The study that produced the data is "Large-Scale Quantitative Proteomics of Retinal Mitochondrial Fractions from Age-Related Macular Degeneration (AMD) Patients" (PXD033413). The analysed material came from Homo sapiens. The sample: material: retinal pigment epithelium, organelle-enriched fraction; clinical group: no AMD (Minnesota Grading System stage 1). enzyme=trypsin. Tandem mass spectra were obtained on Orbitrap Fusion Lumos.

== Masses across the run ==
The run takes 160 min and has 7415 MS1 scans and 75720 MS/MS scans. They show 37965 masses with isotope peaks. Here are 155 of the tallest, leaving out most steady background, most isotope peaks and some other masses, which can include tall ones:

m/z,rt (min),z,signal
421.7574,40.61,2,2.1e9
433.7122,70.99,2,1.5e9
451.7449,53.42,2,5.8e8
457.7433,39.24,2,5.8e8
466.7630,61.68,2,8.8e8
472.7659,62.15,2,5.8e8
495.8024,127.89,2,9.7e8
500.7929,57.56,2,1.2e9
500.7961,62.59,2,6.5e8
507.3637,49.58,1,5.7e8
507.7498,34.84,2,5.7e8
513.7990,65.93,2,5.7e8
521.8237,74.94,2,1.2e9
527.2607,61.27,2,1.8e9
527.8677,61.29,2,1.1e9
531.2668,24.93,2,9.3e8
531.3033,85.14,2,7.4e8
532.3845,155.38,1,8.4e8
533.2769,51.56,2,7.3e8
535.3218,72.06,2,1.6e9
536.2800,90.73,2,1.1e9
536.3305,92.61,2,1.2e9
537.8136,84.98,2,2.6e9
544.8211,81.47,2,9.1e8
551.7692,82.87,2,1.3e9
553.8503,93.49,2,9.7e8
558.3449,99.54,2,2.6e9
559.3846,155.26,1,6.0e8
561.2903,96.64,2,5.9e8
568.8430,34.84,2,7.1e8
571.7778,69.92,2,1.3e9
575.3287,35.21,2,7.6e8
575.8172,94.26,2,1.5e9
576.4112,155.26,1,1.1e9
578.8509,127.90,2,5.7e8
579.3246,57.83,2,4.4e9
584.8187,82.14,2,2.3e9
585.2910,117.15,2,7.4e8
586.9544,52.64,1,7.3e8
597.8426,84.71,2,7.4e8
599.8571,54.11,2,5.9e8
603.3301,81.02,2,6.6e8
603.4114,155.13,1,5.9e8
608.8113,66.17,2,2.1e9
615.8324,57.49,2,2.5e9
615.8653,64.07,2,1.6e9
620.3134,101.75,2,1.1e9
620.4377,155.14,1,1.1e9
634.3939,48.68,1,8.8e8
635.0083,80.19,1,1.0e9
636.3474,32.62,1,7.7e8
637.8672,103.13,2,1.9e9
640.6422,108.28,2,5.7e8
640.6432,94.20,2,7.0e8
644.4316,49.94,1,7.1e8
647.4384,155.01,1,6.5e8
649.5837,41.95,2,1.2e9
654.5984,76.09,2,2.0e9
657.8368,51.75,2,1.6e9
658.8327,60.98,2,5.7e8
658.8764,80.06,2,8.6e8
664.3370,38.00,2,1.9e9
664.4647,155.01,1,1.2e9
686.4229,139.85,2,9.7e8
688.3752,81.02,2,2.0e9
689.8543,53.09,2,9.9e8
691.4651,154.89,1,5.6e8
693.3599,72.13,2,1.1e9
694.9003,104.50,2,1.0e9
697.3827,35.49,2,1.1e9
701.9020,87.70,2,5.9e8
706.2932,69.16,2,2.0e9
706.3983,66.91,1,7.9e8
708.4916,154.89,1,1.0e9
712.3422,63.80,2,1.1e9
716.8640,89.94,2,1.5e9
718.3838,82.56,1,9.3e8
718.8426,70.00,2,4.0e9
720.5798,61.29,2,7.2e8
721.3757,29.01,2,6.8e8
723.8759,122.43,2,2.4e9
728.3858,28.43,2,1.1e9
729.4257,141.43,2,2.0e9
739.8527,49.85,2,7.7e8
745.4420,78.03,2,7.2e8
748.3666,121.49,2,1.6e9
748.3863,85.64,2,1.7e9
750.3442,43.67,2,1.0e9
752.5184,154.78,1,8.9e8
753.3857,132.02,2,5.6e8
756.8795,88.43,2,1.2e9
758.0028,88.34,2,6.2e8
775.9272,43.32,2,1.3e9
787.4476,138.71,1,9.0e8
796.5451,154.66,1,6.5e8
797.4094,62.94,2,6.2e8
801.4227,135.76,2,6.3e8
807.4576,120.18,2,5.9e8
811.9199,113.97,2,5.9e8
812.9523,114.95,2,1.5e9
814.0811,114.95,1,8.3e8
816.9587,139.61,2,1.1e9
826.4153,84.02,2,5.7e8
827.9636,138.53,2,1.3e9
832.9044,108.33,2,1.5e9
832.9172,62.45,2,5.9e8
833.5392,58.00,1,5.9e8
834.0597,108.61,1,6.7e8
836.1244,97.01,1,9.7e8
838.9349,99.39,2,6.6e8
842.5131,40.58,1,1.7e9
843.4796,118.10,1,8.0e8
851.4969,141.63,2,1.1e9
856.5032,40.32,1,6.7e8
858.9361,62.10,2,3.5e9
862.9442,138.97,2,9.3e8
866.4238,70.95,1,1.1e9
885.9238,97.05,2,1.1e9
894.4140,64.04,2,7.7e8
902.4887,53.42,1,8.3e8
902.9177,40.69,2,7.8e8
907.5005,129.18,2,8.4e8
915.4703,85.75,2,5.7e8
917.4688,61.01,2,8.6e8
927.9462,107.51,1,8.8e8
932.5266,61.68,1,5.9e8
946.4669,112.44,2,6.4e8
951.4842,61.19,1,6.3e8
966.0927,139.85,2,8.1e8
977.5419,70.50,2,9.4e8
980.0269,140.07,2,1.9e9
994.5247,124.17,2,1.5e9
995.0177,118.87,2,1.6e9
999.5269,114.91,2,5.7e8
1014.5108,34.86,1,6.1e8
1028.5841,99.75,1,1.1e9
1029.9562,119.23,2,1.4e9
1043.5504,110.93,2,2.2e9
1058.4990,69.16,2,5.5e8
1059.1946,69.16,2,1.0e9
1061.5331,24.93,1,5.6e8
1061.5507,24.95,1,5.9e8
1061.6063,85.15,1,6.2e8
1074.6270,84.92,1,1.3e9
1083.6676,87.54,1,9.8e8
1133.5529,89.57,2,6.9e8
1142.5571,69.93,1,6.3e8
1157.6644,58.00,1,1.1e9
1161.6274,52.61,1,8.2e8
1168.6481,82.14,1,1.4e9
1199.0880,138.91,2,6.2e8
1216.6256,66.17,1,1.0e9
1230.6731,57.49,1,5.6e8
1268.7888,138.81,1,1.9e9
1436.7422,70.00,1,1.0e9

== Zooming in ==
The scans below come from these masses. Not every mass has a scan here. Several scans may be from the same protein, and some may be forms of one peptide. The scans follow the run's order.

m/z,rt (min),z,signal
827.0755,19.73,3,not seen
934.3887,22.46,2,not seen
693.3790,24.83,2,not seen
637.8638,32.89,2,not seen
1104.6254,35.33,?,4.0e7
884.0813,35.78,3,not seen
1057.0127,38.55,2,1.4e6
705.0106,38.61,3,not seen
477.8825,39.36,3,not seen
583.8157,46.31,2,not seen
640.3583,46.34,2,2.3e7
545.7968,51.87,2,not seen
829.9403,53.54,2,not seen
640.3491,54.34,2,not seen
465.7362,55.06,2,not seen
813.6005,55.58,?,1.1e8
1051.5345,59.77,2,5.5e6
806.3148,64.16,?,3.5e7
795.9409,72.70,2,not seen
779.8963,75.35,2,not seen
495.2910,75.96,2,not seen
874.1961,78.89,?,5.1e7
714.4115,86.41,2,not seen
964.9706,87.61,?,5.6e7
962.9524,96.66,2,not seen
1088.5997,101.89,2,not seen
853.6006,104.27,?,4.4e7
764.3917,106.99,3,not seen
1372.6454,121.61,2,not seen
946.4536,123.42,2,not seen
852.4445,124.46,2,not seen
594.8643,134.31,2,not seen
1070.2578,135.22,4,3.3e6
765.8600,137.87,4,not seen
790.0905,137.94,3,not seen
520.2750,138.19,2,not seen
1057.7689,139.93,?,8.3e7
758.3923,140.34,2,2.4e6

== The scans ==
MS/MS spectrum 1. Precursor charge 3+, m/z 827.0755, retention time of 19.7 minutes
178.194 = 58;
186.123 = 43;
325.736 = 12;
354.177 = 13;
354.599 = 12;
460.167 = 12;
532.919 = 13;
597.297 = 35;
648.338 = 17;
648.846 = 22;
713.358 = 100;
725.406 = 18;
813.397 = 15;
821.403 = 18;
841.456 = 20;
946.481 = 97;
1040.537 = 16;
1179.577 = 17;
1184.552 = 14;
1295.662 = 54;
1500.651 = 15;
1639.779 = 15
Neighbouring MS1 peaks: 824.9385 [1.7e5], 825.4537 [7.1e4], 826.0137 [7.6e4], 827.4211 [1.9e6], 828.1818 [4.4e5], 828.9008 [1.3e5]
Matched peaks: [(713.358, "y6"), (841.456, "y7 +K"), (1040.537, "y9 +QA"), (1295.662, "y12 +PAS"), (648.338, "y12^2"), (946.481, "y18^2"), (460.167, "b5"), (1184.552, "b12"), (821.403, "precursor-NH3^3"), (186.123, "internal GK"), (597.297, "internal PQGEGK")]
Candidate peptides:
  SEGEGKPQGEGKPASQAKPESQPR (high)
Protein: Transcription elongation factor A protein-like 3 (TCEAL3, Q969E4)

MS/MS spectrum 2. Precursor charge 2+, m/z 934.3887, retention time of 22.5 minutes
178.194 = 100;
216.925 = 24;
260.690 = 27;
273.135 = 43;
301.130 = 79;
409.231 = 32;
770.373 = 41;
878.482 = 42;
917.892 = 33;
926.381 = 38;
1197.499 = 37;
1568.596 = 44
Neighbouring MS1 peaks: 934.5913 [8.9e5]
Matched peaks: [(770.373, "y6")]
Candidate peptides:
  EDYSHDHVDHYASHR (low)
Protein: Voltage-dependent L-type calcium channel subunit beta-2 (CACNB2, Q08289), if the peptide is right

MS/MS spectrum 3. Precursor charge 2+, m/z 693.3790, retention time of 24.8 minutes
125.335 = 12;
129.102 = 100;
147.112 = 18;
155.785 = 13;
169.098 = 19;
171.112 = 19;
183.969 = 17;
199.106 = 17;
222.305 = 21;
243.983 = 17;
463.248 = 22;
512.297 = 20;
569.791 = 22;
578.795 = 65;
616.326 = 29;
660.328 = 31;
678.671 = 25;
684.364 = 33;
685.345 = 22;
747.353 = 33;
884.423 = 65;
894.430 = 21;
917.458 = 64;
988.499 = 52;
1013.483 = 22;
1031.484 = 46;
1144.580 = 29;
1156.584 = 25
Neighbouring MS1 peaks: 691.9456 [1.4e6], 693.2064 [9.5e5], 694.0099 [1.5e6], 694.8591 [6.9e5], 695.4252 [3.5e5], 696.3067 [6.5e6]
Matched peaks: [(147.112, "y1 +K"), (660.328, "y7"), (747.353, "y8 +S"), (884.423, "y9 +H"), (1031.484, "y10 +F"), (1144.580, "y11 +I"), (129.102, "y1-H2O"), (1013.483, "y10-H2O"), (684.364, "precursor-H2O^2")]
Candidate peptides:
  KIIFHSGPTNSGK (very high)
Protein: ATP-dependent RNA helicase SUPV3L1, mitochondrial (SUPV3L1, Q8IYB8)

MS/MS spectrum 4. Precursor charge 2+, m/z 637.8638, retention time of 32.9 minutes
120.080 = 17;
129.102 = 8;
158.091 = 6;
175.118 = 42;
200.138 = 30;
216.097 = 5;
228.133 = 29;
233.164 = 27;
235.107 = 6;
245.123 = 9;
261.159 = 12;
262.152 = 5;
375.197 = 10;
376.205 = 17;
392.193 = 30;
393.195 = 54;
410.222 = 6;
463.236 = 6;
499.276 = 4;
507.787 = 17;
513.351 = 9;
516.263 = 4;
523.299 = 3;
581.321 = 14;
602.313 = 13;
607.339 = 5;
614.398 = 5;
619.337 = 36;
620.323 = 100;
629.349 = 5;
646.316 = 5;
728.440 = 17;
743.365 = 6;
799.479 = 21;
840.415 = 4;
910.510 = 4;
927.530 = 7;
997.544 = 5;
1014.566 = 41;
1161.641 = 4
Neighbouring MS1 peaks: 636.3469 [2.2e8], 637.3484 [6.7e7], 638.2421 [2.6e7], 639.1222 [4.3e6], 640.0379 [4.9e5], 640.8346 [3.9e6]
Matched peaks: [(175.118, "y1 +R"), (513.351, "y4 +PLK"), (614.398, "y5 +T"), (728.440, "y6 +N"), (799.479, "y7 +A"), (927.530, "y8 +Q"), (1014.566, "y9 +S"), (507.787, "y9^2"), (1161.641, "y10 +F"), (581.321, "y10^2"), (261.159, "b2 +IF"), (158.091, "y1-NH3"), (910.510, "y8-NH3"), (997.544, "y9-NH3"), (499.276, "y9-NH3^2"), (233.164, "a2"), (629.349, "precursor-NH3^2"), (120.080, "imm. F")]
Candidate peptides:
  IFSQANTPLKR (very high)
Protein: Long-chain-fatty-acid--CoA ligase 6 (ACSL6, Q9UKU0)

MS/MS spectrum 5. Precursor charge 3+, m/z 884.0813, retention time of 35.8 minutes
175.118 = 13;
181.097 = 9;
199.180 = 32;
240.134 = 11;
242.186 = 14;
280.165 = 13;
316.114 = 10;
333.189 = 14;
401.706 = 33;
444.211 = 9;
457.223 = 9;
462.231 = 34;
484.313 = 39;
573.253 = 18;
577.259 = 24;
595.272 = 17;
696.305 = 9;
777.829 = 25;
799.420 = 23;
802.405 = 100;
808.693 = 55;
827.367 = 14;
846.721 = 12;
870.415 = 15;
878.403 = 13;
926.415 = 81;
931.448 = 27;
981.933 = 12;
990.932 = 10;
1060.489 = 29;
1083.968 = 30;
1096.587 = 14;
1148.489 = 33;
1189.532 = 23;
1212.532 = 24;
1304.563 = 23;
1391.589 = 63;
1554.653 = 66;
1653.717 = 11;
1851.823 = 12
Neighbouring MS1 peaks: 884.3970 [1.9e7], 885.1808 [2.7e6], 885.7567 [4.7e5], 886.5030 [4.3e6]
Matched peaks: [(175.118, "y1 +R"), (333.189, "y3 +SA"), (462.231, "y4 +E"), (577.259, "y5 +D"), (802.405, "y7 +PK"), (401.706, "y7^2"), (931.448, "y8 +E"), (1060.489, "y9 +E"), (1189.532, "y10 +E"), (595.272, "y10^2"), (1304.563, "y11 +D"), (1391.589, "y12 +S"), (696.305, "y12^2"), (1554.653, "y13 +Y"), (777.829, "y13^2"), (1653.717, "y14 +V"), (827.367, "y14^2"), (1851.823, "y16 +PT"), (926.415, "y16^2"), (990.932, "y17^2 +E"), (1083.968, "y19^2 +GE"), (1148.489, "y20^2 +E"), (1212.532, "y21^2 +K"), (808.693, "y21^3"), (484.313, "b4"), (799.420, "b7 +GEE"), (1096.587, "b10 +PTV"), (457.223, "y8-H2O^2"), (981.933, "y17-H2O^2"), (199.180, "a2"), (878.403, "precursor-NH3^3"), (242.186, "internal LK"), (316.114, "internal EGE"), (444.211, "internal KEGE")]
Candidate peptides:
  LLKEGEEPTVYSDEEEPKDESAR (very high)
Protein: Membrane-associated progesterone receptor component 1 (PGRMC1, O00264)

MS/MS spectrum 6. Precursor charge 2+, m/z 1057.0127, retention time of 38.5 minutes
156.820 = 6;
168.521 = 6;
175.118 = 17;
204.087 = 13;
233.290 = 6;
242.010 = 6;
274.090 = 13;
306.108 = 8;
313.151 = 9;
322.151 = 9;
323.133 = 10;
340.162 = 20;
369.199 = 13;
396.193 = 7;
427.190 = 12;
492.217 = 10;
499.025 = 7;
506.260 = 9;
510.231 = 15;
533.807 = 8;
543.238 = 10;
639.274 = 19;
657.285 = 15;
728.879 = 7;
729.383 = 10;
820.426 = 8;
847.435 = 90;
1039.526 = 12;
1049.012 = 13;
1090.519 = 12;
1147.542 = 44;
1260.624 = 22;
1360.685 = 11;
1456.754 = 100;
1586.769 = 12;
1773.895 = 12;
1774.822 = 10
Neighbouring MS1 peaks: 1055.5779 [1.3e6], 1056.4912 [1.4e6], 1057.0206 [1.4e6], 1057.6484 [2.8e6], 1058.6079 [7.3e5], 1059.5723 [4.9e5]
Matched peaks: [(175.118, "y1 +R"), (369.199, "y3 +GH"), (506.260, "y4 +H"), (847.435, "y7 +PPF"), (1090.519, "y10 +GGE"), (1147.542, "y11 +G"), (1260.624, "y12 +L"), (1456.754, "y14 +PV"), (728.879, "y14^2"), (340.162, "b3 +NPQ"), (427.190, "b4 +S"), (657.285, "b6 +TE"), (322.151, "b3-H2O"), (323.133, "b3-NH3"), (510.231, "b5-H2O"), (639.274, "b6-H2O"), (313.151, "internal PQS"), (543.238, "internal PQSTE"), (729.383, "y14^2 isotope")]
Candidate peptides:
  NPQSTEPVLGGGEPPFHGHR (very high)
Protein: Haloacid dehalogenase-like hydrolase domain-containing 5 (HDHD5, Q9BXW7)

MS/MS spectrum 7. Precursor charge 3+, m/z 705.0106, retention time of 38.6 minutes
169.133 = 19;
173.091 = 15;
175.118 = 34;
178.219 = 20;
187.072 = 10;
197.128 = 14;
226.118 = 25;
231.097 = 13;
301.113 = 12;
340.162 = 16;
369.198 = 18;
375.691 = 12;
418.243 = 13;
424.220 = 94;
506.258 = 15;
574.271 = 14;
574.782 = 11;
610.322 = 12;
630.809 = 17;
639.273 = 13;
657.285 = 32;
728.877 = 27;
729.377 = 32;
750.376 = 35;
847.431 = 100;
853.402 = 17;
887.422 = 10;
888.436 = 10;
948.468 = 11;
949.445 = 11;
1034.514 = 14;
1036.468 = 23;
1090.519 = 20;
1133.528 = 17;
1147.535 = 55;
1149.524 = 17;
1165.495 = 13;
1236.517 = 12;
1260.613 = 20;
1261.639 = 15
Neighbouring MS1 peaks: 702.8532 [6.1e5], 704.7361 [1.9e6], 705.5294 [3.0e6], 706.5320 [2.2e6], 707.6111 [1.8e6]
Same neutral mass as scan 6, at another charge and at about the same time. Recurring here: that scan's y1, y3, y4, y7, y10, y11, y12 and y14^2.
Matched peaks: [(175.118, "y1 +R"), (369.198, "y3 +GH"), (506.258, "y4 +H"), (750.376, "y6 +PF"), (375.691, "y6^2"), (847.431, "y7 +P"), (424.220, "y7^2"), (1090.519, "y10 +GGE"), (1147.535, "y11 +G"), (574.271, "y11^2"), (1260.613, "y12 +L"), (630.809, "y12^2"), (728.877, "y14^2 +PV"), (887.422, "y17^2 +STE"), (340.162, "b3 +NPQ"), (657.285, "b6 +STE"), (853.402, "b8 +PV"), (639.273, "b6-H2O"), (948.468, "b9-H2O"), (949.445, "b9-NH3"), (169.133, "internal PV-CO"), (187.072, "internal GE"), (197.128, "internal PV"), (226.118, "internal PQ"), (231.097, "internal TE"), (301.113, "internal GGGE"), (729.377, "y14^2 isotope")]
Candidate peptides:
  NPQSTEPVLGGGEPPFHGHR (very high)
Protein: Haloacid dehalogenase-like hydrolase domain-containing 5 (HDHD5, Q9BXW7)

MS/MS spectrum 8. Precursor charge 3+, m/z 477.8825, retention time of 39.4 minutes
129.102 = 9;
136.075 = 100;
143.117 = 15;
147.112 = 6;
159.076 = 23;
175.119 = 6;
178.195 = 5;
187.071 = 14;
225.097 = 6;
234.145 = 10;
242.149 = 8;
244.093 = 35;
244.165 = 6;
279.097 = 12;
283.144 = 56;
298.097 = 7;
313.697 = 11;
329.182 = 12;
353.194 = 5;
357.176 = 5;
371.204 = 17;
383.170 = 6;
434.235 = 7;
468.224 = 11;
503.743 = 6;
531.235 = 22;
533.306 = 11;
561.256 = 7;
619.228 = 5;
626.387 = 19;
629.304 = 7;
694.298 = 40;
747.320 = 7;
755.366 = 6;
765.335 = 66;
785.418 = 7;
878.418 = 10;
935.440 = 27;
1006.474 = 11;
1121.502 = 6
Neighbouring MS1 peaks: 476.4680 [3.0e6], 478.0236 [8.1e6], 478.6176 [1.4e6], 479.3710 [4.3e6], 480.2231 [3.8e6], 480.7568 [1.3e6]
Matched peaks: [(147.112, "y1 +K"), (234.145, "y2 +S"), (371.204, "y3 +H"), (531.235, "y4 +C[Carbamidomethyl]"), (694.298, "y5 +Y"), (765.335, "y6 +A"), (383.170, "y6^2"), (878.418, "y7 +L"), (935.440, "y8 +G"), (468.224, "y8^2"), (1006.474, "y9 +A"), (503.743, "y9^2"), (1121.502, "y10 +N[Deamidated]"), (561.256, "y10^2"), (129.102, "y1-H2O"), (353.194, "y3-H2O"), (747.320, "y6-H2O"), (283.144, "a2"), (159.076, "internal N[Deamidated]A-CO"), (187.071, "internal N[Deamidated]A"), (225.097, "internal HS"), (242.149, "internal AGL"), (244.093, "internal N[Deamidated]AG"), (279.097, "internal YN[Deamidated]"), (298.097, "internal C[Carbamidomethyl]H"), (357.176, "internal N[Deamidated]AGL"), (136.075, "imm. Y")]
Candidate peptides:
  FYN[Deamidated]AGLAYC[Carbamidomethyl]HSK (very high)
Protein: Retinol dehydrogenase 11 (RDH11, Q8TC12)

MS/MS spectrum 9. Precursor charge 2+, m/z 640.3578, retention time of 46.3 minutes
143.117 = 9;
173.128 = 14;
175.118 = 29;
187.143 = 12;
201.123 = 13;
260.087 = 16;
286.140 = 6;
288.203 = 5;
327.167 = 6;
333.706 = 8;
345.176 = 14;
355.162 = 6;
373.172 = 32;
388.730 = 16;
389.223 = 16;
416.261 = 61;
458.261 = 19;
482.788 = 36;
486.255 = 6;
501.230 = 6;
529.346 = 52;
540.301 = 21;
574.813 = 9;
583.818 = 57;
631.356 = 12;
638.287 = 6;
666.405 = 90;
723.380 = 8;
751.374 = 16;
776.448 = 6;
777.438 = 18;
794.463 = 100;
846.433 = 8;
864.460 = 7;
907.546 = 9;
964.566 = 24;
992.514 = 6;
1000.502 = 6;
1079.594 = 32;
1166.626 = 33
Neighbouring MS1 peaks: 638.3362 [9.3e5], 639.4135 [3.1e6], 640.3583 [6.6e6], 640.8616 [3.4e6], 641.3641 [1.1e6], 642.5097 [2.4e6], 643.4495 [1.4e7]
Matched peaks: [(175.118, "y1 +R"), (288.203, "y2 +L"), (416.261, "y4 +GA"), (529.346, "y5 +L"), (666.405, "y6 +H"), (333.706, "y6^2"), (794.463, "y7 +Q"), (907.546, "y8 +I"), (964.566, "y9 +G"), (482.788, "y9^2"), (1079.594, "y10 +D"), (540.301, "y10^2"), (1166.626, "y11 +S"), (583.818, "y11^2"), (201.123, "b2 +IS"), (373.172, "b4 +DG"), (486.255, "b5 +I"), (751.374, "b7 +QH"), (864.460, "b8 +L"), (992.514, "b10 +GA"), (777.438, "y7-NH3"), (389.223, "y7-NH3^2"), (574.813, "y11-H2O^2"), (355.162, "b4-H2O"), (173.128, "a2"), (345.176, "a4"), (458.261, "a5"), (723.380, "a7"), (631.356, "precursor-H2O^2"), (260.087, "internal SDG"), (286.140, "internal DGI")]
Candidate peptides:
  ISDGIQHLGALR (very high)
Protein: Sodium- and chloride-dependent GABA transporter 2 (SLC6A13, Q9NSD5)

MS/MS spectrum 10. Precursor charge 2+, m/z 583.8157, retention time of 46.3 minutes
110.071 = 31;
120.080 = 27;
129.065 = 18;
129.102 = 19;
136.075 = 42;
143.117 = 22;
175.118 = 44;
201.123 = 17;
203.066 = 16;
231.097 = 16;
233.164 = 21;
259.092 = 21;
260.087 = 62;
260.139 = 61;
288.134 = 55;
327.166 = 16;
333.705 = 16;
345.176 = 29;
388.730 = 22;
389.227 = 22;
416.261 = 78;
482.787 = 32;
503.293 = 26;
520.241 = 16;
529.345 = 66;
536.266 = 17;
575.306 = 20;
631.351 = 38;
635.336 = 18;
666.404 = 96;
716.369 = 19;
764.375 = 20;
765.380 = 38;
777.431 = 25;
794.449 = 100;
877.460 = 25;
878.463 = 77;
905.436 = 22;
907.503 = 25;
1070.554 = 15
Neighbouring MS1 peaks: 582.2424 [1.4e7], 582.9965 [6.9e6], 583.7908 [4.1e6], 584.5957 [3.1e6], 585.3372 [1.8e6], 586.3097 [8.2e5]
Against scan 9, the neutral mass is about 113.08 Da lighter. Shared peaks include that scan's y1, y4, y5, y6, y6^2 and y9^2. Moved by the same mass: that scan's b4 to 260.087 (b3 here).
Matched peaks: [(175.118, "y1 +R"), (416.261, "y4 +GAL"), (529.345, "y5 +L"), (666.404, "y6 +H"), (333.705, "y6^2"), (482.787, "y9^2 +GIQ"), (203.066, "b2 +SD"), (260.087, "b3 +G"), (777.431, "y7-NH3"), (575.306, "precursor-NH3^2"), (129.065, "internal GA"), (110.071, "imm. H")]
Candidate peptides:
  SDGIQHLGALR (very high)
Protein: Sodium- and chloride-dependent GABA transporter 2 (SLC6A13, Q9NSD5)

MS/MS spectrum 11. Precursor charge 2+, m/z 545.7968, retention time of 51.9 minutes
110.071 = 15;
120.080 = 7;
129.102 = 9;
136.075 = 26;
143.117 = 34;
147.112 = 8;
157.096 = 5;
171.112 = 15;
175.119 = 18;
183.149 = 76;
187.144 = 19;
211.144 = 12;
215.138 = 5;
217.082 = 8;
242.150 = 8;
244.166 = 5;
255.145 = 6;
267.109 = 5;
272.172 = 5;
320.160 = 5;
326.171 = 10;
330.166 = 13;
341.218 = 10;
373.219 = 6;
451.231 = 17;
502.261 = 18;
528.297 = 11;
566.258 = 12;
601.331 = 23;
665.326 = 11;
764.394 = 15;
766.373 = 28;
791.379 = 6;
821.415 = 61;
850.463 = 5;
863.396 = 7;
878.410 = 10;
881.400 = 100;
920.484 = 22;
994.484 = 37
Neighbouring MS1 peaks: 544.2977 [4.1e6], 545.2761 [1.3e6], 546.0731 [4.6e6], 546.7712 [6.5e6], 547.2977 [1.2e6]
Matched peaks: [(175.119, "y1 +R"), (272.172, "y2 +P"), (373.219, "y3 +T"), (502.261, "y4 +E"), (601.331, "y5 +V"), (764.394, "y6 +Y"), (821.415, "y7 +G"), (920.484, "y8 +V"), (171.112, "b2 +GI"), (255.145, "y2-NH3"), (143.117, "a2"), (320.160, "internal VGY"), (330.166, "internal VET"), (136.075, "imm. Y")]
Candidate peptides:
  GIVGYVETPR (very high)
Protein: Large ribosomal subunit protein uL3 (RPL3, P39023)

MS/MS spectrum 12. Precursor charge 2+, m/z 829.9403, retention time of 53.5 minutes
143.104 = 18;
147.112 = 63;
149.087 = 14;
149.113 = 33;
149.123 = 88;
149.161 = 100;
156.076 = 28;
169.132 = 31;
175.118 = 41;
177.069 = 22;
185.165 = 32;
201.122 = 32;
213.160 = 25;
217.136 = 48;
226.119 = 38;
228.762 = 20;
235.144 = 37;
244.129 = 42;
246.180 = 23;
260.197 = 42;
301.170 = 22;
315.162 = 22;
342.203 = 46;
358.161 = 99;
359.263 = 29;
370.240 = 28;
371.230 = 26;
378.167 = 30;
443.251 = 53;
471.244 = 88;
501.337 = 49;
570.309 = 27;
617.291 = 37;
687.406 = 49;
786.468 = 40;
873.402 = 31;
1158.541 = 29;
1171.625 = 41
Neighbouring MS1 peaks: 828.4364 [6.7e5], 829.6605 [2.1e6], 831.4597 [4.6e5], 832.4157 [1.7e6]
Matched peaks: [(147.112, "y1 +K"), (260.197, "y2 +L"), (501.337, "y4 +LQ"), (687.406, "y6 +AD"), (786.468, "y7 +V"), (1171.625, "y10 +EQQ"), (617.291, "b5"), (873.402, "b7 +QQ"), (1158.541, "b10 +VAD"), (370.240, "y3-H2O"), (371.230, "y3-NH3"), (217.136, "a2")]
Candidate peptides:
  LMDKEQQVADLQLK (very high)
Protein: Early endosome antigen 1 (EEA1, Q15075)

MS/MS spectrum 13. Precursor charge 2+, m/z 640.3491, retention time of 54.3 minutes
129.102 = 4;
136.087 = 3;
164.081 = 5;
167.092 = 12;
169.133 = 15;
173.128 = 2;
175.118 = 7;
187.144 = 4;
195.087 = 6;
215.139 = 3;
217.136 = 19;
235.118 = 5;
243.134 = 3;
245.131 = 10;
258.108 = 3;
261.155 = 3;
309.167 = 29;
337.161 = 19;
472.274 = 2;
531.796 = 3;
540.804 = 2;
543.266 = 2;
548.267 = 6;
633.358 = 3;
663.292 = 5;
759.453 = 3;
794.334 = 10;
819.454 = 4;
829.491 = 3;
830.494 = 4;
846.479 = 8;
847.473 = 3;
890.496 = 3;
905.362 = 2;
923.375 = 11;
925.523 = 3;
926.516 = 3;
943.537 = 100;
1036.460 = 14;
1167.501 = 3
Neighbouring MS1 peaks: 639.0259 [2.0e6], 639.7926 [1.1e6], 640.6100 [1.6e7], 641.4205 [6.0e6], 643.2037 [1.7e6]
Matched peaks: [(175.118, "y1 +R"), (759.453, "y6"), (846.479, "y7 +S"), (943.537, "y8 +P"), (472.274, "y8^2"), (540.804, "y9^2 +H"), (337.161, "b4"), (925.523, "y8-H2O"), (926.516, "y8-NH3"), (531.796, "y9-H2O^2"), (309.167, "a4"), (167.092, "internal GH-CO"), (195.087, "internal GH"), (235.118, "internal HP")]
Candidate peptides:
  AAGHPSMNLLLR (high)
Protein: Isocitrate dehydrogenase [NAD] subunit alpha, mitochondrial (IDH3A, P50213)

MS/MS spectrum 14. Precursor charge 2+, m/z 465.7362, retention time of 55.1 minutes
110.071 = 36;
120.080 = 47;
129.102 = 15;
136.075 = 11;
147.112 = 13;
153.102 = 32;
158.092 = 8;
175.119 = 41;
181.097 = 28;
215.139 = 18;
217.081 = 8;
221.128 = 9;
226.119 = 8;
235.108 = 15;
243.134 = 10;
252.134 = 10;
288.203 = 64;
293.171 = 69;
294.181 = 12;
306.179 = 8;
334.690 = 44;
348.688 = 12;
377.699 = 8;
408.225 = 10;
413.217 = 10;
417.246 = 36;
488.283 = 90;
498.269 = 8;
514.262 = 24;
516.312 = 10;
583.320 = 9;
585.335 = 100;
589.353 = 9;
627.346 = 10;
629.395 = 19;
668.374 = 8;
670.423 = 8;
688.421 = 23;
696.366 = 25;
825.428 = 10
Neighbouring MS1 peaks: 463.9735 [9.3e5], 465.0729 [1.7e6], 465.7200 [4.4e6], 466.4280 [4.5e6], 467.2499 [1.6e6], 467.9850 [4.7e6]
Matched peaks: none
Candidate peptides: no peptide assigned

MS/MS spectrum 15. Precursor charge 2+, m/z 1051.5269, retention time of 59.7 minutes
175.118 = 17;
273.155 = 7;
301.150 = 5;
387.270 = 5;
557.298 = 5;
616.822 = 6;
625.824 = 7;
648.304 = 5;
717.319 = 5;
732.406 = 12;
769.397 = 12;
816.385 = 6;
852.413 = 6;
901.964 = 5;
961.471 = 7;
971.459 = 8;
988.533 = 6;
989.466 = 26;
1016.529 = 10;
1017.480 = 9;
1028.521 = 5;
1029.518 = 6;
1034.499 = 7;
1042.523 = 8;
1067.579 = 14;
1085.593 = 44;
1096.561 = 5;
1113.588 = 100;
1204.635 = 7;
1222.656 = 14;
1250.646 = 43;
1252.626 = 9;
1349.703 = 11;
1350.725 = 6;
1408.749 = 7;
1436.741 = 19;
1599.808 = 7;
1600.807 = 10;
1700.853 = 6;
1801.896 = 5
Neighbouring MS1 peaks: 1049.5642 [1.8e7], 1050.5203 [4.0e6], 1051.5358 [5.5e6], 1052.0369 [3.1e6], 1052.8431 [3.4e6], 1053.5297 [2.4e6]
Matched peaks: [(175.118, "y1 +R"), (387.270, "y3 +LV"), (1016.529, "y9"), (1113.588, "y10 +P"), (557.298, "y10^2"), (1250.646, "y11 +H"), (625.824, "y11^2"), (1349.703, "y12 +V"), (1436.741, "y13 +S"), (1599.808, "y14 +Y"), (1700.853, "y15 +T"), (1801.896, "y16 +T"), (301.150, "b4"), (852.413, "b9"), (989.466, "b10 +H"), (1096.561, "y10-NH3"), (616.822, "y11-H2O^2"), (648.304, "b7-H2O"), (971.459, "b10-H2O"), (273.155, "a4"), (961.471, "a10"), (1042.523, "precursor-H2O^2"), (1600.807, "y14 isotope")]
Candidate peptides:
  GSGVTTYSVHPGTVQS[Formyl]ELVR (low)
  GSGVTTYSVHPGT[Formyl]VQSELVR (very low)
Protein: Retinol dehydrogenase 11 (RDH11, Q8TC12)

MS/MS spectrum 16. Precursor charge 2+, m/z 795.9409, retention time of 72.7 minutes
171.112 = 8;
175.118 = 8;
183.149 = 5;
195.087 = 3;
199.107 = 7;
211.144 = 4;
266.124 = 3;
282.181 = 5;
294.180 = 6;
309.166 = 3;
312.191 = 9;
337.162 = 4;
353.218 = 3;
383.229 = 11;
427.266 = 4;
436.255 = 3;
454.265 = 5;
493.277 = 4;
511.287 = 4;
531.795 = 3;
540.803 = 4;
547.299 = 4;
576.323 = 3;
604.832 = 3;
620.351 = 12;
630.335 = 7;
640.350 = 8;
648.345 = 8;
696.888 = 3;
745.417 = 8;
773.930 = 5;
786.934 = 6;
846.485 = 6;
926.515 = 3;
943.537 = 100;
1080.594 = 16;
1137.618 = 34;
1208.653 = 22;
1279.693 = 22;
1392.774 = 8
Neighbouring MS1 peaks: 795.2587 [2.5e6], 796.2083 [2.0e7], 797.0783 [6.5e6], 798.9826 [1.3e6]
Against scan 13, this peptide measures about 311.18 Da heavier. Shared peaks include scan 13's y1, y7, y8 and y9^2. Shifted by that mass: scan 13's b4 to 648.345 (b7 here).
Matched peaks: [(175.118, "y1 +R"), (846.485, "y7"), (943.537, "y8 +P"), (1080.594, "y9 +H"), (540.803, "y9^2"), (1137.618, "y10 +G"), (1208.653, "y11 +A"), (604.832, "y11^2"), (1279.693, "y12 +A"), (640.350, "y12^2"), (1392.774, "y13 +I"), (696.888, "y13^2"), (745.417, "y14^2 +P"), (199.107, "b2 +TP"), (312.191, "b3 +I"), (383.229, "b4 +A"), (454.265, "b5 +A"), (511.287, "b6 +G"), (648.345, "b7 +H"), (926.515, "y8-NH3"), (531.795, "y9-H2O^2"), (294.180, "b3-H2O"), (436.255, "b5-H2O"), (493.277, "b6-H2O"), (630.335, "b7-H2O"), (171.112, "a2"), (620.351, "a7"), (786.934, "precursor-H2O^2"), (183.149, "internal PI-CO"), (195.087, "internal GH"), (211.144, "internal PI"), (266.124, "internal AGH"), (282.181, "internal PIA"), (337.162, "internal AAGH"), (353.218, "internal PIAA"), (547.299, "internal PIAAGH")]
Candidate peptides:
  TPIAAGHPSMNLLLR (very high)
Protein: Isocitrate dehydrogenase [NAD] subunit alpha, mitochondrial (IDH3A, P50213)

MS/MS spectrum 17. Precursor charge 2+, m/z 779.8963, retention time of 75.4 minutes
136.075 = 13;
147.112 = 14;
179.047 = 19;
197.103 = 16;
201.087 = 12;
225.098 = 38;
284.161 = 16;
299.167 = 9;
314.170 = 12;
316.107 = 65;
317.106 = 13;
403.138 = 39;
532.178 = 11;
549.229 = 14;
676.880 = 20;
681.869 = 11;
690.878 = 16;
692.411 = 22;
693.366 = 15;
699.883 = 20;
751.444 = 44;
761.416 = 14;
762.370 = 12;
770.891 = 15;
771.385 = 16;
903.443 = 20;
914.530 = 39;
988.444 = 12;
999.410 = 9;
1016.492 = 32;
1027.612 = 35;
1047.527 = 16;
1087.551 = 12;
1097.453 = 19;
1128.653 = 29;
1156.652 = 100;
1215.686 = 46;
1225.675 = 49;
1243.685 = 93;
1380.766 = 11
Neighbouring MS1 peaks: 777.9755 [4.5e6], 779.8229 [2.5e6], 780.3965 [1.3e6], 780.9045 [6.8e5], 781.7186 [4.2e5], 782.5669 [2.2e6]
Matched peaks: [(179.047, "y1 +C[Carbamidomethyl]"), (316.107, "y2 +H"), (403.138, "y3 +S"), (532.178, "y4 +E"), (988.444, "y8"), (914.530, "b8"), (1027.612, "b9 +L"), (1156.652, "b10 +E"), (1243.685, "b11 +S"), (690.878, "b12^2 +H"), (284.161, "b3-H2O"), (1225.675, "b11-H2O"), (681.869, "b12-H2O^2"), (1128.653, "a10"), (1215.686, "a11"), (770.891, "precursor-H2O^2"), (771.385, "precursor-NH3^2"), (197.103, "internal SH-CO"), (225.098, "internal SH")]
Candidate peptides:
  TSLLRLTELESHC[Carbamidomethyl] (very high)
Protein: Sodium- and chloride-dependent GABA transporter 2 (SLC6A13, Q9NSD5)

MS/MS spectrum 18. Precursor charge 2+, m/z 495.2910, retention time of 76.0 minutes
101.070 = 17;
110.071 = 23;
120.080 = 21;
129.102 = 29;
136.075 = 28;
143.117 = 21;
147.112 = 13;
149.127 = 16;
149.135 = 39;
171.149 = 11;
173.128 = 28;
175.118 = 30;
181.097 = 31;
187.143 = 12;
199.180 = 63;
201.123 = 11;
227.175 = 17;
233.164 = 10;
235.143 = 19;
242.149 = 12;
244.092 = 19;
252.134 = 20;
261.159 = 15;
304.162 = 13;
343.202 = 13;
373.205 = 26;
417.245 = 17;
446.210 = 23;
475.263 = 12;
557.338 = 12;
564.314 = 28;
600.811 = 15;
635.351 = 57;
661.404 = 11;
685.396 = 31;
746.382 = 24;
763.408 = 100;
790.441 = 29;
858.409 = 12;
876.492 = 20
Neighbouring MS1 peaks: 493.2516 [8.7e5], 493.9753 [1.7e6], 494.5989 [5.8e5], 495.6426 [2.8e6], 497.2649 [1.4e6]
Matched peaks: [(175.118, "y1 +R"), (304.162, "y2 +E"), (417.245, "y3 +L"), (564.314, "y4 +F"), (635.351, "y5 +A"), (763.408, "y6 +Q"), (876.492, "y7 +L"), (227.175, "b2 +LL"), (746.382, "y6-NH3"), (373.205, "y6-H2O^2"), (199.180, "a2"), (233.164, "internal FL-CO"), (242.149, "internal LQ"), (261.159, "internal FL"), (101.070, "imm. Q"), (120.080, "imm. F")]
Candidate peptides:
  LLQAFLER (very high)
Protein: Exportin-2 (CSE1L, P55060)

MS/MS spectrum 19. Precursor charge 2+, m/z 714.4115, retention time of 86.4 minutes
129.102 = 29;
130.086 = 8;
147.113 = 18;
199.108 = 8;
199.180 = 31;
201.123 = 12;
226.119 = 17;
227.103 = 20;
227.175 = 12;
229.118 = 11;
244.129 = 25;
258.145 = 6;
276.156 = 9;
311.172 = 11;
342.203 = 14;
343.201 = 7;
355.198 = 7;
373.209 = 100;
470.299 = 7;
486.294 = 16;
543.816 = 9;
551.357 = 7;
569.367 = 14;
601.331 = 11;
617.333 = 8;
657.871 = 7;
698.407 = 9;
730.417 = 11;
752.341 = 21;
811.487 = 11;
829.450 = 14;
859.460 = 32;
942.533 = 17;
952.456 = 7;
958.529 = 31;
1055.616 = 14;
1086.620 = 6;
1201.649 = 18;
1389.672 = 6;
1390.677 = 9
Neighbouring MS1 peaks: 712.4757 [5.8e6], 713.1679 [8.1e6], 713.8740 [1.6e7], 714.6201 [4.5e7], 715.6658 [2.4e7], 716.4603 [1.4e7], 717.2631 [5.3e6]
Matched peaks: [(147.113, "y1 +K"), (276.156, "y2 +E"), (373.209, "y3 +P"), (486.294, "y4 +L"), (617.333, "y5 +M"), (730.417, "y6 +L"), (859.460, "y7 +E"), (958.529, "y8 +V"), (1086.620, "y9 +K"), (543.816, "y9^2"), (1201.649, "y10 +D"), (601.331, "y10^2"), (657.871, "y11^2 +L"), (227.175, "b2 +LL"), (342.203, "b3 +D"), (470.299, "b4 +K"), (569.367, "b5 +V"), (698.407, "b6 +E"), (811.487, "b7 +L"), (942.533, "b8 +M"), (1055.616, "b9 +L"), (129.102, "y1-H2O"), (130.086, "y1-NH3"), (258.145, "y2-H2O"), (355.198, "y3-H2O"), (551.357, "b5-H2O"), (199.180, "a2"), (199.108, "internal PE-CO"), (201.123, "internal LD-CO"), (227.103, "internal PE"), (229.118, "internal LD"), (244.129, "internal DK"), (343.201, "internal DKV")]
Candidate peptides:
  LLDKVELMLPEK (very high)
Protein: Mitochondrial pyruvate carrier 2 (MPC2, O95563)

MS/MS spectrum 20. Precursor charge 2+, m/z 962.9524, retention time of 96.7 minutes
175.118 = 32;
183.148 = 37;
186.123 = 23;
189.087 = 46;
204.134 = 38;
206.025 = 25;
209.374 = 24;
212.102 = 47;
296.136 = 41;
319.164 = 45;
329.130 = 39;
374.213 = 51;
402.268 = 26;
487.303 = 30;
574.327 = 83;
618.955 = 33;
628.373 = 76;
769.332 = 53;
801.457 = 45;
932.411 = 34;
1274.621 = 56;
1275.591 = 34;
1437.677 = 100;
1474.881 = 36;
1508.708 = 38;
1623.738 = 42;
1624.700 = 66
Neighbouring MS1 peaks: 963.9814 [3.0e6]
Matched peaks: [(175.118, "y1 +R"), (374.213, "y3 +AQ"), (487.303, "y4 +L"), (574.327, "y5 +S"), (801.457, "y7 +NI"), (1274.621, "y11"), (1437.677, "y12 +Y"), (1508.708, "y13 +A"), (1623.738, "y14 +D"), (189.087, "b2 +TS")]
Candidate peptides:
  TSIDAYDNFD[Dehydrated]NISLAQR (low)
  TSIDAYD[Dehydrated]NFDNISLAQR (low)
Protein: Clathrin heavy chain 1 (CLTC, Q00610)

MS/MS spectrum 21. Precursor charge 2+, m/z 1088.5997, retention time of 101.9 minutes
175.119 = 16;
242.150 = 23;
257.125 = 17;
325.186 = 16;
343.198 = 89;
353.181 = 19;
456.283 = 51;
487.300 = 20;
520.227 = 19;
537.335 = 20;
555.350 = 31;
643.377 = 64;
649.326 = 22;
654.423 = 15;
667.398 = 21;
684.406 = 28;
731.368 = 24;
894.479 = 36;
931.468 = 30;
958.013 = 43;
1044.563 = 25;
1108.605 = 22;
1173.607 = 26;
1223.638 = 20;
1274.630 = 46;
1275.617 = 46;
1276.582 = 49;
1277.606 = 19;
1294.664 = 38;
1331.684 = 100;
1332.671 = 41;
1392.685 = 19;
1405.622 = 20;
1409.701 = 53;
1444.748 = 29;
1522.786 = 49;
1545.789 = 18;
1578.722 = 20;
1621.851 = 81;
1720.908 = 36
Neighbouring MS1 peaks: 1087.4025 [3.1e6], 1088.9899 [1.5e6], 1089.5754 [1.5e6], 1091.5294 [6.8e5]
Matched peaks: [(643.377, "y6"), (894.479, "y8 +NH"), (1108.605, "y10 +TI"), (1223.638, "y11 +D"), (1294.664, "y12 +A"), (1409.701, "y13 +D"), (1522.786, "y14 +L"), (1621.851, "y15 +V"), (1720.908, "y16 +V"), (343.198, "b3 +TLQ"), (456.283, "b4 +L"), (555.350, "b5 +V"), (654.423, "b6 +V"), (1392.685, "y13-NH3"), (325.186, "b3-H2O"), (537.335, "b5-H2O"), (242.150, "internal LQ")]
Candidate peptides:
  TLQLVVLDADTINHPAQLSK (very high)
Protein: Voltage-dependent L-type calcium channel subunit beta-2 (CACNB2, Q08289)

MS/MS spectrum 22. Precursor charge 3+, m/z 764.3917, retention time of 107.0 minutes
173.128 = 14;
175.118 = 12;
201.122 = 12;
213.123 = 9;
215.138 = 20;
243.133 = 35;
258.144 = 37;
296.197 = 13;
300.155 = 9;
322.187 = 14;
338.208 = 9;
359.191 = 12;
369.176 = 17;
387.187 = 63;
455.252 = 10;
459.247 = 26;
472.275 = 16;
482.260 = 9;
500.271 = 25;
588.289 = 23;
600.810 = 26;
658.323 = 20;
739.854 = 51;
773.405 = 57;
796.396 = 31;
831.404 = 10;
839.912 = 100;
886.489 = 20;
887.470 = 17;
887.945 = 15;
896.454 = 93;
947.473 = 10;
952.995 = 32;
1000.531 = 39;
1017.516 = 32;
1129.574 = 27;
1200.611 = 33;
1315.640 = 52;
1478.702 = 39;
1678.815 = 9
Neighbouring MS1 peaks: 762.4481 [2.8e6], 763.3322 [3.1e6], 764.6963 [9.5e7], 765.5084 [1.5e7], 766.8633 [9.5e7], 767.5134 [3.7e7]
Matched peaks: [(175.118, "y1 +R"), (322.187, "y2 +F"), (459.247, "y3 +H"), (588.289, "y4 +E"), (773.405, "y6 +GK"), (886.489, "y7 +L"), (1000.531, "y8 +N"), (1129.574, "y9 +E"), (1200.611, "y10 +A"), (600.810, "y10^2"), (1315.640, "y11 +D"), (658.323, "y11^2"), (1478.702, "y12 +Y"), (739.854, "y12^2"), (796.396, "y13^2 +L"), (1678.815, "y14 +S"), (839.912, "y14^2"), (896.454, "y15^2 +L"), (952.995, "y16^2 +I"), (1017.516, "y17^2 +E"), (258.144, "b3 +SGI"), (387.187, "b4 +E"), (500.271, "b5 +I"), (831.404, "y14-NH3^2"), (887.945, "y15-NH3^2"), (369.176, "b4-H2O"), (482.260, "b5-H2O"), (359.191, "a4"), (472.275, "a5"), (173.128, "internal LS-CO"), (201.122, "internal LS"), (215.138, "internal IE-CO"), (243.133, "internal IE"), (300.155, "internal GIE")]
Candidate peptides:
  SGIEILSLYDAENLGKEHFR (very high)
Protein: Long-chain-fatty-acid--CoA ligase 5 (ACSL5, Q9ULC5)

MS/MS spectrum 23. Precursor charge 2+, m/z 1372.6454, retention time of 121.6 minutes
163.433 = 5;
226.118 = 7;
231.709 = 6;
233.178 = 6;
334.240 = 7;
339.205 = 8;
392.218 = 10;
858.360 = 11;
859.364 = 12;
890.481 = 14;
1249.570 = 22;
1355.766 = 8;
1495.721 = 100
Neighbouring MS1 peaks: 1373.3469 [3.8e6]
Matched peaks: [(1249.570, "y13"), (226.118, "b2 +QP"), (1495.721, "b14")]
Candidate peptides:
  QPPPQEPPDRAGPQPAPSQPSAPGDPE (low)
Protein: Coiled-coil domain-containing 92B (CCDC92B, A0A8I5KY20), if the peptide is right

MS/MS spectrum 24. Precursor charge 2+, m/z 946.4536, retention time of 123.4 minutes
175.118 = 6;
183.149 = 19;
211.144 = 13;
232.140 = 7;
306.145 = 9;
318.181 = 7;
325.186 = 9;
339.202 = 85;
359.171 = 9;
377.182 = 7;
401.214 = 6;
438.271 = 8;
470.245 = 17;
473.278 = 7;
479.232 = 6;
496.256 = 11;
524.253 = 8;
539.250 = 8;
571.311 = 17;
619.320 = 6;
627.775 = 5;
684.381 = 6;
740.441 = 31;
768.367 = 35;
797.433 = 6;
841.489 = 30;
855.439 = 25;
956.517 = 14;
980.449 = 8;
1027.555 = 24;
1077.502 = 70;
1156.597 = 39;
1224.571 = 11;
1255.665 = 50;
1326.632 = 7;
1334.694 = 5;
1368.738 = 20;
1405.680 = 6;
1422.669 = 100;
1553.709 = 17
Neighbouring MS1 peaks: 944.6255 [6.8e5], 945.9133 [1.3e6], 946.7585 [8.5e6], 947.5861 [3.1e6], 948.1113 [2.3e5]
Matched peaks: [(175.118, "y1 +R"), (401.214, "y3 +PE"), (768.367, "y6 +YGF"), (980.449, "y8 +PD"), (1077.502, "y9 +P"), (539.250, "y9^2"), (1224.571, "y10 +F"), (1422.669, "y12 +PT"), (1553.709, "y13 +M"), (211.144, "b2 +PL"), (339.202, "b3 +Q"), (470.245, "b4 +M"), (183.149, "a2")]
Candidate peptides:
  PLQMPTFPPDYGFPER (very high)
Protein: NADH dehydrogenase [ubiquinone] 1 beta subcomplex subunit 7 (NDUFB7, P17568)

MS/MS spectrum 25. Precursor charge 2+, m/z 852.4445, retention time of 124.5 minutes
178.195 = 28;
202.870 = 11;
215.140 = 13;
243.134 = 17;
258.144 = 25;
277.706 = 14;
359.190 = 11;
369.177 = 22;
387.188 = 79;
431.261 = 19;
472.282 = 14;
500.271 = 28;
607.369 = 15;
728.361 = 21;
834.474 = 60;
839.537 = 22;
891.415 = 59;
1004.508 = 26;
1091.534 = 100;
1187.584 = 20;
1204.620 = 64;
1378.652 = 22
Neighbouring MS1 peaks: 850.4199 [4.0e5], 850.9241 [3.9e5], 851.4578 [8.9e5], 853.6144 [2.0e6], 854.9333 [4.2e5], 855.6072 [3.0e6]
Against scan 22, this peptide measures about 587.28 Da lighter. The peaks in common include that scan's b3, b4 and b5. Moved by the same mass: scan 22's y11 to 728.361 (y7 here), y12 to 891.415 (y8 here), y14 to 1091.534 (y10 here).
Matched peaks: [(431.261, "y4"), (728.361, "y7 +D[Dehydrated]AE"), (891.415, "y8 +Y"), (1004.508, "y9 +L"), (1091.534, "y10 +S"), (1204.620, "y11 +L"), (258.144, "b3 +SGI"), (387.188, "b4 +E"), (500.271, "b5 +I"), (1187.584, "y11-NH3"), (369.177, "b4-H2O"), (359.190, "a4"), (215.140, "internal IE-CO"), (243.134, "internal IE")]
Candidate peptides:
  SGIEILSLYD[Dehydrated]AENLGK (moderate)
  SGIEILSLYDAE[Dehydrated]NLGK (very low)
Protein: Long-chain-fatty-acid--CoA ligase 5 (ACSL5, Q9ULC5)

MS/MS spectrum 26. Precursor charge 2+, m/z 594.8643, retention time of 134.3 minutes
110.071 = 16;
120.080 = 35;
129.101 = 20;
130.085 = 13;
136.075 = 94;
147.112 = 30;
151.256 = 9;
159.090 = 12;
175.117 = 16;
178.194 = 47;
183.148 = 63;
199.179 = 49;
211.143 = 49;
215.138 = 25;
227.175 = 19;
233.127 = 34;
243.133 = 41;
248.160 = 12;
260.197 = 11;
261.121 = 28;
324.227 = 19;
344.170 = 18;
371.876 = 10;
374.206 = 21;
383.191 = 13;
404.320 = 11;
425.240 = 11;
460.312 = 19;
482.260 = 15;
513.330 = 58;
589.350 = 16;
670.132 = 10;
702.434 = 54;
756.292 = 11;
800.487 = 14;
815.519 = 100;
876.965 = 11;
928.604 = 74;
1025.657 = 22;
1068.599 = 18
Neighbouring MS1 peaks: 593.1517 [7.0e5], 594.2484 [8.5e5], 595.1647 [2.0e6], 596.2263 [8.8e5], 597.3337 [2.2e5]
Matched peaks: [(147.112, "y1 +K"), (260.197, "y2 +I"), (460.312, "y4 +SI"), (589.350, "y5 +E"), (702.434, "y6 +L"), (815.519, "y7 +L"), (928.604, "y8 +L"), (1025.657, "y9 +P"), (513.330, "y9^2"), (261.121, "b2 +YP"), (374.206, "b3 +L"), (129.101, "y1-H2O"), (130.085, "y1-NH3"), (233.127, "a2"), (183.148, "internal PL-CO"), (199.179, "internal LL-CO"), (211.143, "internal PL"), (215.138, "internal LE-CO"), (227.175, "internal LL"), (243.133, "internal LE"), (324.227, "internal PLL"), (136.075, "imm. Y")]
Candidate peptides:
  YPLLLESIIK (very high)
Protein: Rho guanine nucleotide exchange factor 11 (ARHGEF11, O15085)

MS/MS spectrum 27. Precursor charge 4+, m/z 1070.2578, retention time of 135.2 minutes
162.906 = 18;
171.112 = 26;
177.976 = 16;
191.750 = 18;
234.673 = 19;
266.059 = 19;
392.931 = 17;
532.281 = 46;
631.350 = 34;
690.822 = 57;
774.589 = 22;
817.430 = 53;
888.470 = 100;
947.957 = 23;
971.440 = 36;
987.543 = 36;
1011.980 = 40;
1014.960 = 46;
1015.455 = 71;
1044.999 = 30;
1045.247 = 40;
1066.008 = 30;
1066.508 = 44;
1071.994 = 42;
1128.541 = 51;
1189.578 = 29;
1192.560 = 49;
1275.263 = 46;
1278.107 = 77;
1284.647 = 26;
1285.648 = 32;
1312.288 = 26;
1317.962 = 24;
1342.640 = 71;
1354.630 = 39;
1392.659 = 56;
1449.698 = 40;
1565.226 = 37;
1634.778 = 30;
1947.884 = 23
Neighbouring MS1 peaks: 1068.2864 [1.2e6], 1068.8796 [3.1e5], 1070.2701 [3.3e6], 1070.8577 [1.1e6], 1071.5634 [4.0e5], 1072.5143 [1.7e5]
Matched peaks: [(532.281, "y5"), (631.350, "y6 +V"), (817.430, "y7 +W"), (888.470, "y8 +A"), (987.543, "y9 +V"), (1284.647, "y11 +C[Carbamidomethyl]H"), (1015.455, "y18^2"), (1071.994, "y19^2 +L"), (1128.541, "y20^2 +I"), (1278.107, "y23^2 +GLE"), (1342.640, "y24^2 +E"), (1449.698, "y26^2 +LT"), (1565.226, "y28^2 +C[Carbamidomethyl]A"), (1275.263, "y35^3"), (1317.962, "y36^3 +Q"), (1044.999, "y38^4 +PQ"), (690.822, "b13^2"), (1011.980, "b19^2"), (171.112, "a2"), (1066.008, "precursor-NH3^4"), (1045.247, "y38^4 isotope"), (1285.648, "y11 isotope")]
Candidate peptides:
  TPQQGAQTSLHC[Carbamidomethyl]ALTEGLEILSGN[Deamidated]HFSDC[Carbamidomethyl]HVAWVSAQAR (low)
Protein: Retinol dehydrogenase 11 (RDH11, Q8TC12), if the peptide is right

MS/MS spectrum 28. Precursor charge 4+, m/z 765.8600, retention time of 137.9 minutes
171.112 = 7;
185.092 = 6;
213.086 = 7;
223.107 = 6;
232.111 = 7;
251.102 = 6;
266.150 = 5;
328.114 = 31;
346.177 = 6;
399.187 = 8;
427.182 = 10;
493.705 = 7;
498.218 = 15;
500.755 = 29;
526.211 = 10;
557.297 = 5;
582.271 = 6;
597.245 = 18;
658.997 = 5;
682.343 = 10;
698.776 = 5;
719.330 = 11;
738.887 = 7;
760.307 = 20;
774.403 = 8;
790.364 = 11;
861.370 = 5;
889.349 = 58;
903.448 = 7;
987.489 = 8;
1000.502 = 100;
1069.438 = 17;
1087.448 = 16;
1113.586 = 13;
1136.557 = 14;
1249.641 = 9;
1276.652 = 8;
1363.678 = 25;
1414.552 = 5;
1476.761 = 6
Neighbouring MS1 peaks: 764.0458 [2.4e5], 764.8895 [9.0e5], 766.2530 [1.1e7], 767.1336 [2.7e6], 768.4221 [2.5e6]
Matched peaks: [(582.271, "y4"), (719.330, "y5 +H"), (790.364, "y6 +A"), (903.448, "y7 +L"), (1000.502, "y8 +P"), (500.755, "y8^2"), (1113.586, "y9 +L"), (557.297, "y9^2"), (1276.652, "y10 +Y"), (1363.678, "y11 +S"), (682.343, "y11^2"), (1476.761, "y12 +I"), (738.887, "y12^2"), (774.403, "y13^2 +A"), (987.489, "y17^2"), (526.211, "b4"), (597.245, "b5 +A"), (760.307, "b6 +Y"), (889.349, "b7 +E"), (493.705, "b8^2 +P"), (1087.448, "b9 +T"), (1414.552, "b12 +PDD"), (1069.438, "b9-H2O"), (698.776, "b12-H2O^2"), (232.111, "a2"), (171.112, "internal VA"), (185.092, "internal PD-CO"), (213.086, "internal PD"), (223.107, "internal SY-CO"), (251.102, "internal SY"), (328.114, "internal PDD"), (427.182, "internal PDDV"), (498.218, "internal PDDVA")]
Candidate peptides:
  C[Carbamidomethyl]VEHAYEPTPDDVAISYLPLAHMFER (very high)
Protein: Long-chain-fatty-acid--CoA ligase 5 (ACSL5, Q9ULC5)

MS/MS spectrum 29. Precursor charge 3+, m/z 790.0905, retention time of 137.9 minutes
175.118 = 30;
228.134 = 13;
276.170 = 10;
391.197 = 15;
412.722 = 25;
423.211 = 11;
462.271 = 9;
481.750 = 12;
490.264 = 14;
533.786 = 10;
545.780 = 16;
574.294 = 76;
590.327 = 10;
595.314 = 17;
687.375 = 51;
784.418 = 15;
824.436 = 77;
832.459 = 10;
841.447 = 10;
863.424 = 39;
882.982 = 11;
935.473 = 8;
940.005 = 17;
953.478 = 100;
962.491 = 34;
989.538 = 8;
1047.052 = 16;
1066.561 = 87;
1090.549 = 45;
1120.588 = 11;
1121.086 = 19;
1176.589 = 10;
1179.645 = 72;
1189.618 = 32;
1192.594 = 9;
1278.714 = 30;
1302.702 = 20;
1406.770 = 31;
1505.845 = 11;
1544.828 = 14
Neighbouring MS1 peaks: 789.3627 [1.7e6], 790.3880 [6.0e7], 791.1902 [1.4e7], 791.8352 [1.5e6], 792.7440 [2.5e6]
Matched peaks: [(175.118, "y1 +R"), (574.294, "y5"), (687.375, "y6 +I"), (824.436, "y7 +H"), (412.722, "y7^2"), (953.478, "y8 +E"), (1066.561, "y9 +I"), (533.786, "y9^2"), (1179.645, "y10 +L"), (590.327, "y10^2"), (1278.714, "y11 +V"), (1406.770, "y12 +Q"), (1505.845, "y13 +V"), (832.459, "y15^2 +SA"), (882.982, "y16^2 +T"), (940.005, "y17^2 +N"), (989.538, "y18^2 +V"), (1047.052, "y19^2 +D"), (1120.588, "y20^2 +F"), (276.170, "b2 +KF"), (391.197, "b3 +D"), (490.264, "b4 +V"), (863.424, "b8"), (962.491, "b9 +V"), (481.750, "b9^2"), (1090.549, "b10 +Q"), (545.780, "b10^2"), (1189.618, "b11 +V"), (595.314, "b11^2"), (1302.702, "b12 +L"), (1544.828, "b14 +IE"), (841.447, "b15^2 +H"), (935.473, "y8-H2O"), (423.211, "b8-H2O^2"), (462.271, "a4"), (784.418, "precursor-NH3^3"), (228.134, "internal VQ"), (1121.086, "y20^2 isotope")]
Candidate peptides:
  KFDVNTSAVQVLIEHIGNLDR (very high)
Protein: Clathrin heavy chain 1 (CLTC, Q00610)

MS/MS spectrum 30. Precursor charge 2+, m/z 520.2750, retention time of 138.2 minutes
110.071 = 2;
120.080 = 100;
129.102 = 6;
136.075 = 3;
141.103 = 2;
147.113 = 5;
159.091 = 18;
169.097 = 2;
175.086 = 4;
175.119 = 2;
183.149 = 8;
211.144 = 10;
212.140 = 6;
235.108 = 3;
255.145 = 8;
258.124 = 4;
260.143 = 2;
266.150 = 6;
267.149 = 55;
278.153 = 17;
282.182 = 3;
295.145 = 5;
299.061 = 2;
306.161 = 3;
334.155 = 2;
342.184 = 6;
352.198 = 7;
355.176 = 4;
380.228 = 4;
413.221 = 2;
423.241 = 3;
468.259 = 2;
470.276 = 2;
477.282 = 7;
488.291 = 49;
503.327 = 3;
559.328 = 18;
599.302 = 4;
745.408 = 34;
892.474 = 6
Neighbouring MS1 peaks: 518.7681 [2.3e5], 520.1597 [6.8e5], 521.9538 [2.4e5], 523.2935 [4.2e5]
Matched peaks: [(147.113, "y1 +K"), (278.153, "y2 +M"), (488.291, "y4 +PI"), (559.328, "y5 +A"), (745.408, "y6 +W"), (892.474, "y7 +F"), (295.145, "b2 +FF"), (129.102, "y1-H2O"), (260.143, "y2-H2O"), (267.149, "a2"), (141.103, "internal AP-CO"), (169.097, "internal AP"), (183.149, "internal PI-CO"), (211.144, "internal PI"), (258.124, "internal WA"), (282.182, "internal API"), (306.161, "internal FW-CO"), (334.155, "internal FW"), (342.184, "internal PIM"), (355.176, "internal WAP"), (413.221, "internal APIM"), (468.259, "internal WAPI"), (120.080, "imm. F"), (159.091, "imm. W")]
Candidate peptides:
  FFWAPIMK (very high)
Protein: Mitochondrial pyruvate carrier 2 (MPC2, O95563)

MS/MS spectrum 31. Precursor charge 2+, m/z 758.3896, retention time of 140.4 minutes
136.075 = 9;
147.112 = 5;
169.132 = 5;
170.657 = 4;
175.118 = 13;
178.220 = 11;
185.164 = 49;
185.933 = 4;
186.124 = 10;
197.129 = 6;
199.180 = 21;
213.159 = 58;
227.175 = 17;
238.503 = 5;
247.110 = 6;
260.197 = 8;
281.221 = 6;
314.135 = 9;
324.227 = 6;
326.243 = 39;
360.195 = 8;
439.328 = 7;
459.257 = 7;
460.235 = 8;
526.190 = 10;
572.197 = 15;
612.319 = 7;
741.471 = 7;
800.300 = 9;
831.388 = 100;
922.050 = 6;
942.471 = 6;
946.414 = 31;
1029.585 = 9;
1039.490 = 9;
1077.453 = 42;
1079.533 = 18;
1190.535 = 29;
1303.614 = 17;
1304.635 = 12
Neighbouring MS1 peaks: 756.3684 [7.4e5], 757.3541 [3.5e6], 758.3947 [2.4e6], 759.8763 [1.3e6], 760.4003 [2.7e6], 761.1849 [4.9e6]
Matched peaks: [(147.112, "y1 +K"), (260.197, "y2 +L"), (831.388, "y7"), (946.414, "y8 +D"), (1077.453, "y9 +M"), (1190.535, "y10 +L"), (1303.614, "y11 +I"), (213.159, "b2 +VI"), (326.243, "b3 +I"), (439.328, "b4 +L"), (185.164, "a2"), (199.180, "internal II-CO"), (227.175, "internal II"), (572.197, "internal PFD[Dehydrated]DD")]
Candidate peptides:
  VIILMDPFD[Dehydrated]DDLK (very low)
  VIILMDPFDD[Dehydrated]DLK (very low)
  VIILMDPFDDD[Dehydrated]LK (very low)
Protein: Long-chain-fatty-acid--CoA ligase 5 (ACSL5, Q9ULC5)

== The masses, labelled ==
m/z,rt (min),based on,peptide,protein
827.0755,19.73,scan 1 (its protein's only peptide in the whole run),SEGEGKPQGEGKPASQAKPESQPR,TCEAL3 (rests on one peptide)
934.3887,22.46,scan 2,EDYSHDHVDHYASHR (uncertain),"CACNB2, if the peptide is right"
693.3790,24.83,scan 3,KIIFHSGPTNSGK,SUPV3L1
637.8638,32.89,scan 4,IFSQANTPLKR,ACSL6
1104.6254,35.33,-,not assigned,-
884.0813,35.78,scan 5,LLKEGEEPTVYSDEEEPKDESAR,PGRMC1
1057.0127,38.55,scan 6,NPQSTEPVLGGGEPPFHGHR,HDHD5
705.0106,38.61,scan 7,NPQSTEPVLGGGEPPFHGHR,HDHD5
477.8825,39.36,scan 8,FYN[Deamidated]AGLAYC[Carbamidomethyl]HSK,RDH11
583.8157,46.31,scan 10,SDGIQHLGALR,SLC6A13
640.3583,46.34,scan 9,ISDGIQHLGALR,SLC6A13
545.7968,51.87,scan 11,GIVGYVETPR,RPL3
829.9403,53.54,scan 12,LMDKEQQVADLQLK,EEA1
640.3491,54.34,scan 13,AAGHPSMNLLLR,IDH3A
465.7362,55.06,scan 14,not assigned,-
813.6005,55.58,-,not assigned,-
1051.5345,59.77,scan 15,GSGVTTYSVHPGTVQS[Formyl]ELVR (site uncertain),RDH11
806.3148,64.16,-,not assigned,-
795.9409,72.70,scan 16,TPIAAGHPSMNLLLR,IDH3A
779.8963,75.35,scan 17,TSLLRLTELESHC[Carbamidomethyl],SLC6A13
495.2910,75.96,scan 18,LLQAFLER,CSE1L
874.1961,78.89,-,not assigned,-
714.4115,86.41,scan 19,LLDKVELMLPEK,MPC2
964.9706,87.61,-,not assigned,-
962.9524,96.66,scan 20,TSIDAYDNFD[Dehydrated]NISLAQR (site uncertain),CLTC
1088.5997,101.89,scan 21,TLQLVVLDADTINHPAQLSK,CACNB2
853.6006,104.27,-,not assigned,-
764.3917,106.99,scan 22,SGIEILSLYDAENLGKEHFR,ACSL5
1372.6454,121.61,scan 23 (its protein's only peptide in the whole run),QPPPQEPPDRAGPQPAPSQPSAPGDPE (uncertain),"CCDC92B, if the peptide is right (rests on one peptide)"
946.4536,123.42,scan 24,PLQMPTFPPDYGFPER,NDUFB7
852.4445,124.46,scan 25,SGIEILSLYD[Dehydrated]AENLGK (site uncertain),ACSL5
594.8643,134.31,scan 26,YPLLLESIIK,ARHGEF11
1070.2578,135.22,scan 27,TPQQGAQTSLHC[Carbamidomethyl]ALTEGLEILSGN[Deamidated]HFSDC[Carbamidomethyl]HVAWVSAQAR (uncertain),"RDH11, if the peptide is right"
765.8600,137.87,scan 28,C[Carbamidomethyl]VEHAYEPTPDDVAISYLPLAHMFER,ACSL5
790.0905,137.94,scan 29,KFDVNTSAVQVLIEHIGNLDR,CLTC
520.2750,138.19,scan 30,FFWAPIMK,MPC2
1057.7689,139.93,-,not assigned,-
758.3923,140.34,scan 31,VIILMDPFD[Dehydrated]DDLK (site uncertain),ACSL5

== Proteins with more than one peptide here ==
- Scans 8 and 15: 2 peptides of Retinol dehydrogenase 11 (RDH11, Q8TC12). These scans cover residues 195-206 and 222-241 of its 318 residues. Scan 27 may belong here too.
- Scans 9, 10 and 17: 3 peptides of Sodium- and chloride-dependent GABA transporter 2 (SLC6A13, Q9NSD5). These scans cover residues 194-205 and 590-602 of its 602 residues.
- Scans 13 and 16: 2 peptides of Isocitrate dehydrogenase [NAD] subunit alpha, mitochondrial (IDH3A, P50213). These scans cover residues 101-115 of its 366 residues.
- Scans 19 and 30: 2 peptides of Mitochondrial pyruvate carrier 2 (MPC2, O95563). These scans cover residues 16-27 and 42-49 of its 127 residues.
- Scans 20 and 29: 2 peptides of Clathrin heavy chain 1 (CLTC, Q00610). These scans cover residues 1074-1094 and 1482-1498 of its 1675 residues.
- Scans 22, 25, 28 and 31: 4 peptides of Long-chain-fatty-acid--CoA ligase 5 (ACSL5, Q9ULC5). These scans cover residues 208-220, 226-245 and 288-313 of its 683 residues.